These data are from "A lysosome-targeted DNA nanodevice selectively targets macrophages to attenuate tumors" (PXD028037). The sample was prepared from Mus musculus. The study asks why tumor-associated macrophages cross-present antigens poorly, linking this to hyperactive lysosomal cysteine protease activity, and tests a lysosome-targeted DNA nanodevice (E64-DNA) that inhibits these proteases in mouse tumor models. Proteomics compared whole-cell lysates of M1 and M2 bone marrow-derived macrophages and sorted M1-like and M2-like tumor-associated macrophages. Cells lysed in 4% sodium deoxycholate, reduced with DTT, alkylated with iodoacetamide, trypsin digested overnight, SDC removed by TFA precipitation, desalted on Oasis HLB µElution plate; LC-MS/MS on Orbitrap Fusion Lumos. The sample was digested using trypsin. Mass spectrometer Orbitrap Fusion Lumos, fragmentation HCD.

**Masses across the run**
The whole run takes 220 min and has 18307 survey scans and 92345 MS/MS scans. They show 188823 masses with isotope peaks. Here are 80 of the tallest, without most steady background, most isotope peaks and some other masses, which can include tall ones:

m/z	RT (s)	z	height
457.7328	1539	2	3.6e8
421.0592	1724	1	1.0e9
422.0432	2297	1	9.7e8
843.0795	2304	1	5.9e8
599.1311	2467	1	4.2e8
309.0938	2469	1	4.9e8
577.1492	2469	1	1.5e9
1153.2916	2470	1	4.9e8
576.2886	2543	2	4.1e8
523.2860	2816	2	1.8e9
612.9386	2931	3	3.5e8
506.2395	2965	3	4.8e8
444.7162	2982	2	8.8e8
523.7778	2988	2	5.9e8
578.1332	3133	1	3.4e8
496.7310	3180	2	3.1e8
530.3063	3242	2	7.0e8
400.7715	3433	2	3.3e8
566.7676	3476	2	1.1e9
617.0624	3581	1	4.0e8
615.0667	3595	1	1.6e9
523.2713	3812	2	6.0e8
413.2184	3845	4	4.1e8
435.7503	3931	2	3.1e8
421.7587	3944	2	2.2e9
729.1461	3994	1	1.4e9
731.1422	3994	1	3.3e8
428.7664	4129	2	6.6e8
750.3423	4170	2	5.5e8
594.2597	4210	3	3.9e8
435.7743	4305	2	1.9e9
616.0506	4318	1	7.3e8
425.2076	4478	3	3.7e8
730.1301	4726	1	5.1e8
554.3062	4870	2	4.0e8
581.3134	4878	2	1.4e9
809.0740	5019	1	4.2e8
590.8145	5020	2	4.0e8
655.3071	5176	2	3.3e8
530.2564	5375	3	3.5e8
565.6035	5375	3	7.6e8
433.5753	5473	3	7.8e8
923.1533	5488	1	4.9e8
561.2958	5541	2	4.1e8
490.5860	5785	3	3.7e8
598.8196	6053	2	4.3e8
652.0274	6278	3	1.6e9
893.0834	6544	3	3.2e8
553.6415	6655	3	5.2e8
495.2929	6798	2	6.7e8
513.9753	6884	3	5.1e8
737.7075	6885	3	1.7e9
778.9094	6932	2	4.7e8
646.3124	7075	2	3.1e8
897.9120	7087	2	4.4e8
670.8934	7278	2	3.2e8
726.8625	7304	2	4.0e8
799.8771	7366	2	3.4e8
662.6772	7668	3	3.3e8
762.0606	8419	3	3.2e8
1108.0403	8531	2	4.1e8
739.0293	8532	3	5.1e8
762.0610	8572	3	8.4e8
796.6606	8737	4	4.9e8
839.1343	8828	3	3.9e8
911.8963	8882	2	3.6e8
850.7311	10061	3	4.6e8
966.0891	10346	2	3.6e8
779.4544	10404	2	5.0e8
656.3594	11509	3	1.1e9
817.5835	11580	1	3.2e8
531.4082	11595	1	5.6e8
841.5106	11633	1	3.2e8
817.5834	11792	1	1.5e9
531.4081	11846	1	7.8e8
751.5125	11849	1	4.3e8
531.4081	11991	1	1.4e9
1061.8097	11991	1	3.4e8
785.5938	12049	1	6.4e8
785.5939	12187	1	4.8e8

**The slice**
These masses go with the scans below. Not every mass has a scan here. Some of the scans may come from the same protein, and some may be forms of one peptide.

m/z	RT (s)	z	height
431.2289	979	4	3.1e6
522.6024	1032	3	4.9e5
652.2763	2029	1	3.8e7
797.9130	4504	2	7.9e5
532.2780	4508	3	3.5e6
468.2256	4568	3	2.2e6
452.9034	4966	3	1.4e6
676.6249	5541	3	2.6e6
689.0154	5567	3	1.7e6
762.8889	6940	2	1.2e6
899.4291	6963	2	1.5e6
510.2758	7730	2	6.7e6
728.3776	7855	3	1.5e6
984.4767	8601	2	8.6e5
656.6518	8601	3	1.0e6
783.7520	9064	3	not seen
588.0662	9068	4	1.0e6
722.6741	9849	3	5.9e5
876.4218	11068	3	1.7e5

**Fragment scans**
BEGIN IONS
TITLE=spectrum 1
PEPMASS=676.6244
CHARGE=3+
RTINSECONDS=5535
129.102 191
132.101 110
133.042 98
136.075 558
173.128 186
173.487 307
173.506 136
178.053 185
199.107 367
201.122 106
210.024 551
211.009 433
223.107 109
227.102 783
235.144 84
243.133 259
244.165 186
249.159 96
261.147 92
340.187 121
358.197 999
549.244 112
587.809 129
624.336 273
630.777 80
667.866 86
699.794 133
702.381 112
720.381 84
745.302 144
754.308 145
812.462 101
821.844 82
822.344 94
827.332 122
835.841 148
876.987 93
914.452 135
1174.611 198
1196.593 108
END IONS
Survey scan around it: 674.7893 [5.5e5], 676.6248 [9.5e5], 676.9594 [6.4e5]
Peak assignments: -
Possible identities: unassigned

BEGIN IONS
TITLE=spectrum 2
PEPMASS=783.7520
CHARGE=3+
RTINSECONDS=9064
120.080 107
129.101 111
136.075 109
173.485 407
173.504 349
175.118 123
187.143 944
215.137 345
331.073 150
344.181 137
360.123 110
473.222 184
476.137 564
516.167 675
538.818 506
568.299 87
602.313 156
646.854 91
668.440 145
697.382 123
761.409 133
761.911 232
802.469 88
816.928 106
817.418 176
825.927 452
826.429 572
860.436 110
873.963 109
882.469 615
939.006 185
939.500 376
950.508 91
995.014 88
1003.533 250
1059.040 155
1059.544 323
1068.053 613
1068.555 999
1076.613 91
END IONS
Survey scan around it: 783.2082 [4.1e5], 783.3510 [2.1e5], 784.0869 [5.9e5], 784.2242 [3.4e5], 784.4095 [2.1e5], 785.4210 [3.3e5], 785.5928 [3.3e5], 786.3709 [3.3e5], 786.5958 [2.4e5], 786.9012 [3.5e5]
Peak assignments: 175.12 (y(1)), 668.44 (y(6)), 538.82 (y(9)++), 646.85 (y(11)++), 697.38 (y(12)++), 761.41 (y(13)++), 825.93 (y(14)++), 882.47 (y(15)++), 939.01 (y(16)++), 1003.53 (y(17)++), 1068.05 (y(18)++), 215.14 (b(2)), 344.18 (b(3)), 473.22 (b(4)), 816.93 (y(14)-H2O++), 817.42 (y(14)-NH3++), 873.96 (y(15)-NH3++), 995.01 (y(17)-NH3++), 1059.04 (y(18)-H2O++), 1059.54 (y(18)-NH3++), 568.30 (b(5)-H2O), 187.14 (a(2)), 761.91 (y(13)++ isotope), 826.43 (y(14)++ isotope), 939.50 (y(16)++ isotope), 1068.56 (y(18)++ isotope)
Possible identities:
1. TIEELLEQTTDHRDGLPLLR, near certain, 99%
Protein: Interferon-induced very large GTPase 1 (Gvin1, Q80SU7)

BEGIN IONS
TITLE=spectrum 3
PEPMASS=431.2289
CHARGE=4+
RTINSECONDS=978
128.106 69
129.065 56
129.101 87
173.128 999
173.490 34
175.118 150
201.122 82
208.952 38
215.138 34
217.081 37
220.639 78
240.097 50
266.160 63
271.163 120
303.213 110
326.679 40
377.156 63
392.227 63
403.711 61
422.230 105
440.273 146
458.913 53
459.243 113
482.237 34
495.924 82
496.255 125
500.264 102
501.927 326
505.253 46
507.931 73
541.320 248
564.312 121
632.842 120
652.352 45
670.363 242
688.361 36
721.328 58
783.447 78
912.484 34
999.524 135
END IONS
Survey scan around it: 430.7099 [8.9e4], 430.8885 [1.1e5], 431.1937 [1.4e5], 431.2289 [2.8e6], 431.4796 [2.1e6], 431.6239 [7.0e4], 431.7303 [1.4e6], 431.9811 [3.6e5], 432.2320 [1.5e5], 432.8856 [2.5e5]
Peak assignments: 175.12 (y(1)), 303.21 (y(2)), 440.27 (y(3)), 220.64 (y(3)++), 541.32 (y(4)), 271.16 (y(4)++), 670.36 (y(5)), 783.45 (y(6)), 392.23 (y(6)++), 912.48 (y(7)), 999.52 (y(8)), 500.26 (y(8)++), 564.31 (y(9)++), 632.84 (y(10)++), 422.23 (y(10)+++), 507.93 (y(12)+++), 201.12 (b(2)), 652.35 (y(5)-H2O), 326.68 (y(5)-H2O++), 688.36 (y(11)-NH3++), 173.13 (a(2)), 217.08 (internal SE), 266.16 (internal HK), 482.24 (internal HKSE), 496.26 (internal ETHK)
Possible identities:
1. SIEQHKSEIETHKR, near certain, 99%
Protein: Interferon-induced very large GTPase 1 (Gvin1, Q80SU7)

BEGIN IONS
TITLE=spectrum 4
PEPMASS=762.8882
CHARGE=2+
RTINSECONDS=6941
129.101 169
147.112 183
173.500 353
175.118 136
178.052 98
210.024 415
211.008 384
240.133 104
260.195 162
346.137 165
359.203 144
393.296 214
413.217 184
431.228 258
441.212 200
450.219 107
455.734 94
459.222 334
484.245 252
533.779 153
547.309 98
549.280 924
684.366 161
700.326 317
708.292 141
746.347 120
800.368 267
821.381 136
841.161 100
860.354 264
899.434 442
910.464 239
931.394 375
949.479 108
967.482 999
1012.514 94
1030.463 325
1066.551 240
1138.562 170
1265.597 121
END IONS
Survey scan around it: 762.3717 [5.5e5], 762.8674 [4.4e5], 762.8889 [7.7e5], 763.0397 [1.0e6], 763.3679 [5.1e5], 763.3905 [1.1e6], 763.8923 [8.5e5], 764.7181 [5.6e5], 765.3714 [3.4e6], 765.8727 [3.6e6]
Peak assignments: 147.11 (y(1)), 260.20 (y(2)), 547.31 (y(5)), 684.37 (y(6)), 910.46 (y(8)), 455.73 (y(8)++), 967.48 (y(9)), 484.25 (y(9)++), 1066.55 (y(10)), 533.78 (y(10)++), 346.14 (b(3)), 459.22 (b(4)), 129.10 (y(1)-H2O), 949.48 (y(9)-H2O), 441.21 (b(4)-H2O), 431.23 (a(4))
Possible identities:
1. [Gln->pyro-Glu]-QFSLVGPEHGTEIK, near certain, 99%
Protein: Interferon-induced very large GTPase 1 (Gvin1, Q80SU7)
Apparently also in the isolation window: RQEEAWVIGSVVAC[Carbamidomethyl]PEDSPR [z=3] - 175.12 (y(1)), 359.20 (y(3)), 700.33 (y(6)), 800.37 (b(6)), 860.35 (y(7)), 899.43 (b(7)), 931.39 (y(8)), 1012.51 (b(8)), 1030.46 (y(9))

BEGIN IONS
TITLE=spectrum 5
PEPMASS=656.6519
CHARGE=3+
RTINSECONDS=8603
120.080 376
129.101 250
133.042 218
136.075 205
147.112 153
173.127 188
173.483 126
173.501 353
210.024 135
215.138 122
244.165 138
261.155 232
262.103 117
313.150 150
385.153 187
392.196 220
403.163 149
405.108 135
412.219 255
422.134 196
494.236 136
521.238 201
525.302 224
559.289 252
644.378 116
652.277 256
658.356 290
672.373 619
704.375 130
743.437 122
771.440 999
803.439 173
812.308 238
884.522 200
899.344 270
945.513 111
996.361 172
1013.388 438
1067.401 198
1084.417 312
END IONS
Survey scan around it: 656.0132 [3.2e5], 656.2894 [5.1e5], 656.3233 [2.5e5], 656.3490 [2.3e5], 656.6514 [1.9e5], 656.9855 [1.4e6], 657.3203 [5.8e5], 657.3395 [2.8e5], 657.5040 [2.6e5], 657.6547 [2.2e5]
Peak assignments: 147.11 (y(1)), 261.16 (y(2)), 392.20 (y(3)), 521.24 (y(4)), 652.28 (y(5)), 812.31 (y(6)), 899.34 (y(7)), 1013.39 (y(8)), 1084.42 (y(9)), 525.30 (b(6)), 672.37 (b(7)), 771.44 (b(8)), 884.52 (b(9)), 129.10 (y(1)-H2O), 996.36 (y(8)-NH3), 1067.40 (y(9)-NH3), 644.38 (a(7)), 313.15 (internal PSGA), 412.22 (internal PSGAV), 559.29 (internal PSGAVF), 120.08 (F immonium), 133.04 (C(cam) immonium)
Possible identities:
1. LPSGAVFVIANSC[Carbamidomethyl]MEMNK, near certain, 99%
Protein: N-acetylgalactosamine kinase (Galk2, Q68FH4)

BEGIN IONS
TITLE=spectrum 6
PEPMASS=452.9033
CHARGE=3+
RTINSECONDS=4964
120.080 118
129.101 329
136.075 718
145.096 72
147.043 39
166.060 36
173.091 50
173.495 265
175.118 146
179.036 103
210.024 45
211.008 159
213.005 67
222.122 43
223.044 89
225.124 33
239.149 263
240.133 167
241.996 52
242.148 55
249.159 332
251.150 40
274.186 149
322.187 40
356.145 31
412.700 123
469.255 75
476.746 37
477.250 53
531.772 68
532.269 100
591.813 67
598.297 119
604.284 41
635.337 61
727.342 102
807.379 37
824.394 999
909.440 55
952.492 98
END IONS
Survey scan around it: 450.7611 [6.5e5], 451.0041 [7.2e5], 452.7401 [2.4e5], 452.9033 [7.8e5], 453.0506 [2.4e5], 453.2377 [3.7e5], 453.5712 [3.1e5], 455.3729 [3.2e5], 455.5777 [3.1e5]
Peak assignments: 175.12 (y(1)), 322.19 (y(2)), 469.26 (y(3)), 598.30 (y(4)), 727.34 (y(5)), 824.39 (y(6)), 412.70 (y(6)++), 952.49 (y(7)), 476.75 (y(7)++), 531.77 (y(8)-H2O++), 249.16 (a(2)), 242.15 (internal IQ), 356.15 (internal PEE), 120.08 (F immonium), 136.08 (Y immonium)
Possible identities:
1. YIQKPEEFFR, near certain, 99%
Protein: Interferon-induced very large GTPase 1 (Gvin1, Q80SU7)

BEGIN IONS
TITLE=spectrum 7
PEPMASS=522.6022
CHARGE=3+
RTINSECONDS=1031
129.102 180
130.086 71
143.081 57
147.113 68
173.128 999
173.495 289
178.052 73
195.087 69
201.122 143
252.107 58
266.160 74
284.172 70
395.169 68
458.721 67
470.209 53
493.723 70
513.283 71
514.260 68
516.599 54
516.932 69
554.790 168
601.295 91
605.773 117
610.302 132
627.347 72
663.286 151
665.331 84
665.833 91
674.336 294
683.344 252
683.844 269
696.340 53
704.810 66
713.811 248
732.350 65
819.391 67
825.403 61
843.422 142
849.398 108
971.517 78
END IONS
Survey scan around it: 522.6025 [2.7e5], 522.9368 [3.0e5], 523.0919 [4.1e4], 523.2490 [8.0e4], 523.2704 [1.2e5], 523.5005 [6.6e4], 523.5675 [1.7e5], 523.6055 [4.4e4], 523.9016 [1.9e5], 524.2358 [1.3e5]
Relative to scan 3, this peptide measures about 156.10 Da lighter. Recurring here: that scan's b(2). Shifted by that mass: that scan's y(2) to 147.11 (y(1) here), y(3) to 284.17 (y(2) here), y(5) to 514.26 (y(4) here), y(6) to 627.35 (y(5) here), y(8) to 843.42 (y(7) here).
Peak assignments: 147.11 (y(1)), 284.17 (y(2)), 514.26 (y(4)), 627.35 (y(5)), 843.42 (y(7)), 971.52 (y(8)), 554.79 (y(9)++), 683.34 (y(11)++), 201.12 (b(2)), 129.10 (y(1)-H2O), 130.09 (y(1)-NH3), 266.16 (y(2)-H2O), 825.40 (y(7)-H2O), 610.30 (y(10)-NH3++), 674.34 (y(11)-H2O++), 173.13 (a(2)), 516.60 (parent-H2O+++), 516.93 (parent-NH3+++), 395.17 (internal EQH), 683.84 (y(11)++ isotope)
Possible identities:
1. SIEQHKSEIETHK, near certain, 99%
Protein: Interferon-induced very large GTPase 1 (Gvin1, Q80SU7)

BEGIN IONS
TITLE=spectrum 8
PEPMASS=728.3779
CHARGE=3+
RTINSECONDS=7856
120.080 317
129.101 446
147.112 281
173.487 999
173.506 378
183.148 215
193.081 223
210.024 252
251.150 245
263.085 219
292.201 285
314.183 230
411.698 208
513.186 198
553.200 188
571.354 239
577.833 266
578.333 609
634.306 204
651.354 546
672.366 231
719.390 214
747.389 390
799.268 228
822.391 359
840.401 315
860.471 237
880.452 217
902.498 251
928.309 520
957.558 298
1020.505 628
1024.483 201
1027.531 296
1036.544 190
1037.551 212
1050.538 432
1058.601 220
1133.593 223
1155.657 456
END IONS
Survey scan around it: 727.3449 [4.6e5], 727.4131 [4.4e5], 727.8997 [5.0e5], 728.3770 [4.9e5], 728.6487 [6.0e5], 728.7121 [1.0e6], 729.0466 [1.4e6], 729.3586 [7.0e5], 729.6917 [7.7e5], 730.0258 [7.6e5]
Peak assignments: 147.11 (y(1)), 634.31 (y(5)), 747.39 (y(6)), 860.47 (y(7)), 1020.51 (y(8)), 1133.59 (y(9)), 672.37 (y(11)++), 251.15 (b(2)), 840.40 (b(7)), 1050.54 (b(9)), 129.10 (y(1)-H2O), 822.39 (b(7)-H2O), 411.70 (b(7)-H2O++)
Possible identities:
1. HLWQSSTPLIC[Carbamidomethyl]LIDDKEK, very likely, 90%
Protein: Interferon-induced very large GTPase 1 (Gvin1, Q80SU7)

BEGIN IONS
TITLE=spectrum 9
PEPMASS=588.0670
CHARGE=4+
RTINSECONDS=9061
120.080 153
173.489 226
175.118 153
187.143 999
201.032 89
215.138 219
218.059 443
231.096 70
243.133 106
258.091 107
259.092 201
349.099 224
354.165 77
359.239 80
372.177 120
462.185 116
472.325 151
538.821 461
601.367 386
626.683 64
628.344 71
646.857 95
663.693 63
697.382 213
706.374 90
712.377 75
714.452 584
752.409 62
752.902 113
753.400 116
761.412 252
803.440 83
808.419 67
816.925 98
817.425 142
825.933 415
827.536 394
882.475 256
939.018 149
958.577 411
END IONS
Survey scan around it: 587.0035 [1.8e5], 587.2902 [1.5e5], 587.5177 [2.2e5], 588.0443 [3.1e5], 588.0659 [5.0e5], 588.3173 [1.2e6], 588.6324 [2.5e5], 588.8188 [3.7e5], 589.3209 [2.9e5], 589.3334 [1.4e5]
Same neutral mass as scan 2, at another charge and at about the same time. The peaks in common include scan 2's y(1), y(9)++, y(11)++, y(12)++, y(13)++, y(14)++, y(15)++ and y(16)++.
Peak assignments: 175.12 (y(1)), 538.82 (y(9)++), 646.86 (y(11)++), 697.38 (y(12)++), 761.41 (y(13)++), 825.93 (y(14)++), 882.48 (y(15)++), 939.02 (y(16)++), 712.38 (y(18)+++), 215.14 (b(2)), 752.41 (y(13)-H2O++), 752.90 (y(13)-NH3++), 816.93 (y(14)-H2O++), 817.43 (y(14)-NH3++), 187.14 (a(2)), 231.10 (internal EE-CO), 243.13 (internal IE), 259.09 (internal EE), 354.17 (internal IEE-H2O), 372.18 (internal IEE), 753.40 (y(13)-NH3++ isotope)
Possible identities:
1. TIEELLEQTTDHRDGLPLLR, very likely, 90%
Protein: Interferon-induced very large GTPase 1 (Gvin1, Q80SU7)

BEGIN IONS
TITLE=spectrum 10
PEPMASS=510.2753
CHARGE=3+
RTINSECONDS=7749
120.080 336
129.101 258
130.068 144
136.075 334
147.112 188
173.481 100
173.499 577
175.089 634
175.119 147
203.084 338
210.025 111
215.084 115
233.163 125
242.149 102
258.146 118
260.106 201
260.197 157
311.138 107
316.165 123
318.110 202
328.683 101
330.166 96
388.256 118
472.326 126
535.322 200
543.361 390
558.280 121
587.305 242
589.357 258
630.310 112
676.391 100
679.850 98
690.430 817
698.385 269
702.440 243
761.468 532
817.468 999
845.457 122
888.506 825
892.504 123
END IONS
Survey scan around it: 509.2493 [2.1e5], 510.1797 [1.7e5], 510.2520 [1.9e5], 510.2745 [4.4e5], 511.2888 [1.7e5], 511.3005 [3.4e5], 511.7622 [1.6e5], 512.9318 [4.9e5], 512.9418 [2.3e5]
Peak assignments: 147.11 (y(1)), 388.26 (y(3)), 535.32 (y(4)), 698.39 (y(5)), 845.46 (y(6)), 587.31 (b(5)), 129.10 (y(1)-H2O), 258.15 (y(2)-NH3), 120.08 (F immonium), 136.08 (Y immonium)
Possible identities:
1. SEKELPFYFLQK, near certain, 99%
Protein: Interferon-induced very large GTPase 1 (Gvin1, Q80SU7)
Apparently also in the isolation window: MADLSELLK [z=2] - 203.08 (b(2)), 260.20 (y(2)), 318.11 (b(3)), 589.36 (y(5)), 702.44 (y(6)), 817.47 (y(7)), 888.51 (y(8))

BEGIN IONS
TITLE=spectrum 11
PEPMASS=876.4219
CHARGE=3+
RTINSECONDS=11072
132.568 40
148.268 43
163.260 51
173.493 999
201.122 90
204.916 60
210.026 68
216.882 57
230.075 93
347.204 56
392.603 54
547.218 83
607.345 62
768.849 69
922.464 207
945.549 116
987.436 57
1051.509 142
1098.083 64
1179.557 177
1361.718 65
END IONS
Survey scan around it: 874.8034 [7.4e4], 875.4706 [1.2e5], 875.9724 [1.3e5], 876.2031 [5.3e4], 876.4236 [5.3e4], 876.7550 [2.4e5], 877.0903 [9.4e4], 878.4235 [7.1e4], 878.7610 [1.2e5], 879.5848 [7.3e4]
Peak assignments: 347.20 (y(3)), 607.35 (y(5)), 922.46 (y(8)), 1051.51 (y(9)), 1179.56 (y(10)), 230.08 (b(2)), 547.22 (b(5)-H2O)
Possible identities:
1. DNYTALTELDAQIQEGEEFLTAR, very likely, 90%
Protein: Interferon-induced very large GTPase 1 (Gvin1, Q80SU7)

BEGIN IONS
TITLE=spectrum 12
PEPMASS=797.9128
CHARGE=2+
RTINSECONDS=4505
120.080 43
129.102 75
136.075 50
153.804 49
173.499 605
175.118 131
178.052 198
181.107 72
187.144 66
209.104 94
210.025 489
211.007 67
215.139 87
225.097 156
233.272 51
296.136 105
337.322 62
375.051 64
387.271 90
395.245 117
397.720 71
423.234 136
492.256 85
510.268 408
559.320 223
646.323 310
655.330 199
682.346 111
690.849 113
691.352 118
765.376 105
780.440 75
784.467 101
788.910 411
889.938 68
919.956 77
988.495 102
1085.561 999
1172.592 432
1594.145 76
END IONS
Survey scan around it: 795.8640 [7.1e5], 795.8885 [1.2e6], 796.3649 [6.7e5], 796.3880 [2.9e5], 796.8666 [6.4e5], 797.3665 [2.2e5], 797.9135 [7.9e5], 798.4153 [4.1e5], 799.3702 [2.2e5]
Peak assignments: 175.12 (y(1)), 387.27 (y(3)), 559.32 (y(5)), 988.50 (y(9)), 1085.56 (y(10)), 1172.59 (y(11)), 655.33 (y(12)++), 690.85 (y(13)++), 215.14 (b(2)), 423.23 (b(4)), 510.27 (b(5)), 646.32 (y(12)-H2O++), 492.26 (b(5)-H2O), 187.14 (a(2)), 788.91 (parent-H2O++), 181.11 (internal AH-CO), 209.10 (internal AH), 225.10 (internal HS), 296.14 (internal AHS), 691.35 (y(13)++ isotope)
Possible identities:
1. TLAHSPNLSDGDLVR, near certain, 99%
Protein: Interferon-induced very large GTPase 1 (Gvin1, Q80SU7)

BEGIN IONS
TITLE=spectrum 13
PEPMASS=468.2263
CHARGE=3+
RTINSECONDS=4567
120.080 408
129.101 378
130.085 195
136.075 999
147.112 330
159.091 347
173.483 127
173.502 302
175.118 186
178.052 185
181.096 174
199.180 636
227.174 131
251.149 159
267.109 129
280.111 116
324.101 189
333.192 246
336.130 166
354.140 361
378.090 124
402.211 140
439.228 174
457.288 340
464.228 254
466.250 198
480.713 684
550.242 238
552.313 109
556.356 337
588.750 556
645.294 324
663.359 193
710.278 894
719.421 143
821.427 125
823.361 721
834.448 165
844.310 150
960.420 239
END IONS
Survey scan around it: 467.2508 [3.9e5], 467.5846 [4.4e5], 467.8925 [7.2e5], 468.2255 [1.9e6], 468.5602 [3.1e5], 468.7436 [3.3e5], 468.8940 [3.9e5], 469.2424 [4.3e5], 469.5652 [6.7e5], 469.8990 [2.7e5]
Peak assignments: 147.11 (y(1)), 333.19 (y(2)), 550.24 (y(4)), 710.28 (y(5)), 823.36 (y(6)), 960.42 (y(7)), 480.71 (y(7)++), 588.75 (y(9)++), 645.29 (y(10)++), 227.17 (b(2)), 129.10 (y(1)-H2O), 130.09 (y(1)-NH3), 267.11 (y(4)-NH3++), 199.18 (a(2)), 251.15 (internal HL), 336.13 (internal SEH-H2O), 354.14 (internal SEH), 378.09 (internal C[Carbamidomethyl]GC[Carbamidomethyl]), 159.09 (W immonium)
Possible identities:
1. ILSEHLC[Carbamidomethyl]GC[Carbamidomethyl]WK, near certain, 99%
Protein: Interferon-induced very large GTPase 1 (Gvin1, Q80SU7)

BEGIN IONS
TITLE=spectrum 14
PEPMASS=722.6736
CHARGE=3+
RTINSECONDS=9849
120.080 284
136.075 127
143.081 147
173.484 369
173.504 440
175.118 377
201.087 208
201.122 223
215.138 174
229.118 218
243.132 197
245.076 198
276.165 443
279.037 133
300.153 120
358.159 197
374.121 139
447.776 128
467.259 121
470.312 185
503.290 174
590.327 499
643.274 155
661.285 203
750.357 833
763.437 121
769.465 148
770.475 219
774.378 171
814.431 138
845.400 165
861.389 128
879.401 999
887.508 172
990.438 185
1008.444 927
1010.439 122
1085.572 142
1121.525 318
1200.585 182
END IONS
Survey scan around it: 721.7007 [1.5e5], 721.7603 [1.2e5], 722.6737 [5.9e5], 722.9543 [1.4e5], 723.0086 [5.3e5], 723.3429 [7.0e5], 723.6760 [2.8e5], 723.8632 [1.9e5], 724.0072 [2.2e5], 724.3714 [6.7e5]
Peak assignments: 175.12 (y(1)), 276.17 (y(2)), 503.29 (y(4)), 590.33 (y(5)), 750.36 (y(6)), 879.40 (y(7)), 1008.44 (y(8)), 1121.53 (y(9)), 229.12 (b(2)), 358.16 (b(3)), 661.29 (b(6)), 774.38 (b(7)), 845.40 (b(8)), 861.39 (y(7)-H2O), 990.44 (y(8)-H2O), 643.27 (b(6)-H2O), 201.12 (a(2)), 143.08 (internal AA), 201.09 (internal AE), 215.14 (internal IT), 243.13 (internal EL), 245.08 (internal DE)
Possible identities:
1. LDEMTALAAELEEC[Carbamidomethyl]SNITR, near certain, 99%
Protein: Interferon-induced very large GTPase 1 (Gvin1, Q80SU7)

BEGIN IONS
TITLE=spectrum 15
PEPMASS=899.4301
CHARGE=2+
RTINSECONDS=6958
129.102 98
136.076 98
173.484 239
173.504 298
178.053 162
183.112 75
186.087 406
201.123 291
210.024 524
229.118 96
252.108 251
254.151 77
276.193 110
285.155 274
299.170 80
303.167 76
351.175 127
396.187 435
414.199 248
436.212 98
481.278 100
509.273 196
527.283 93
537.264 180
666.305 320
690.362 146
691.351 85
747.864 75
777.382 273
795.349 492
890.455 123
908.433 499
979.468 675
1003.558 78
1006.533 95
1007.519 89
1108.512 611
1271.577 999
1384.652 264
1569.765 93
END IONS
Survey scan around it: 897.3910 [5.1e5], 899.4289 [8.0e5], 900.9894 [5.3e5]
Peak assignments: 436.21 (y(4)), 537.26 (y(5)), 666.31 (y(6)), 795.35 (y(7)), 908.43 (y(8)), 979.47 (y(9)), 1108.51 (y(10)), 1271.58 (y(11)), 1384.65 (y(12)), 229.12 (b(2)), 414.20 (b(4)), 527.28 (b(5)), 747.86 (y(13)-H2O++), 396.19 (b(4)-H2O), 509.27 (b(5)-H2O), 201.12 (a(2)), 186.09 (internal GQ), 285.16 (internal VGQ), 299.17 (internal GQI), 136.08 (Y immonium)
Possible identities:
1. EVGQIYEALEETSSSR, near certain, 99%
Protein: Interferon-induced very large GTPase 1 (Gvin1, Q80SU7)

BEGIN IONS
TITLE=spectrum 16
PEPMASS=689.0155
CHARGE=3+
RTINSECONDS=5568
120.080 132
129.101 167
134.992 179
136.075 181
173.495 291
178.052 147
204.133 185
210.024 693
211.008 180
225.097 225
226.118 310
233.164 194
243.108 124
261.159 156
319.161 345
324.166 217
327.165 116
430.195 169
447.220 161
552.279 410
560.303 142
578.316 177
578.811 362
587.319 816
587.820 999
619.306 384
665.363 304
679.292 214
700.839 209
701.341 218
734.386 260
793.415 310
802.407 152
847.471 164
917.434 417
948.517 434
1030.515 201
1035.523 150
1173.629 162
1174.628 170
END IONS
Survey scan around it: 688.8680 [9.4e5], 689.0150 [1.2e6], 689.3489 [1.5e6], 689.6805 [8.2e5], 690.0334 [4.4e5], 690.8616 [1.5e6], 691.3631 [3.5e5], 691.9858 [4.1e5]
Peak assignments: 204.13 (y(2)), 319.16 (y(3)), 447.22 (y(4)), 560.30 (y(5)), 802.41 (y(7)), 917.43 (y(8)), 1030.52 (y(9)), 700.84 (y(12)++), 225.10 (b(2)), 324.17 (b(3)), 552.28 (b(5)), 665.36 (b(6)), 793.42 (b(7)), 1035.52 (b(9)), 129.10 (y(1)-H2O), 430.20 (y(4)-NH3), 701.34 (y(12)++ isotope)
Possible identities:
1. SHVLDLQNQLDNQIQN[Deamidated]GK, near certain, 99%
Protein: Interferon-induced very large GTPase 1 (Gvin1, Q80SU7)

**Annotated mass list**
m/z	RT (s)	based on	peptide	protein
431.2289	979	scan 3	SIEQHKSEIETHKR	Gvin1
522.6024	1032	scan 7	SIEQHKSEIETHK	Gvin1
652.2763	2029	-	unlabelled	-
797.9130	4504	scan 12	TLAHSPNLSDGDLVR	Gvin1
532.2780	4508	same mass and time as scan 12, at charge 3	TLAHSPNLSDGDLVR	Gvin1
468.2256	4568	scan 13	ILSEHLC[Carbamidomethyl]GC[Carbamidomethyl]WK	Gvin1
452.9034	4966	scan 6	YIQKPEEFFR	Gvin1
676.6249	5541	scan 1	unlabelled	-
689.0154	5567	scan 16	SHVLDLQNQLDNQIQN[Deamidated]GK	Gvin1
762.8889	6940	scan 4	[Gln->pyro-Glu]-QFSLVGPEHGTEIK	Gvin1
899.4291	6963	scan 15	EVGQIYEALEETSSSR	Gvin1
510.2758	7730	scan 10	SEKELPFYFLQK	Gvin1
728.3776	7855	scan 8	HLWQSSTPLIC[Carbamidomethyl]LIDDKEK	Gvin1
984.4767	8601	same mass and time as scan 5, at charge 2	LPSGAVFVIANSC[Carbamidomethyl]MEMNK	Galk2
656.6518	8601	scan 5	LPSGAVFVIANSC[Carbamidomethyl]MEMNK	Galk2
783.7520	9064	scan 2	TIEELLEQTTDHRDGLPLLR	Gvin1
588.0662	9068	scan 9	TIEELLEQTTDHRDGLPLLR	Gvin1
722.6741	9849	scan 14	LDEMTALAAELEEC[Carbamidomethyl]SNITR	Gvin1
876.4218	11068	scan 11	DNYTALTELDAQIQEGEEFLTAR	Gvin1

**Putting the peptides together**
- Scans 2, 3, 4, 6, 7, 8, 9, 10, 11, 12, 13, 14, 15 and 16: 13 peptides of Interferon-induced very large GTPase 1 (Gvin1, Q80SU7). These scans cover residues 169-183, 216-229, 323-342, 500-522, 902-913, 1170-1187, 1305-1318, 1421-1436, 1641-1659, 1766-1783, 2152-2161 and 2283-2293 of its 2427 residues.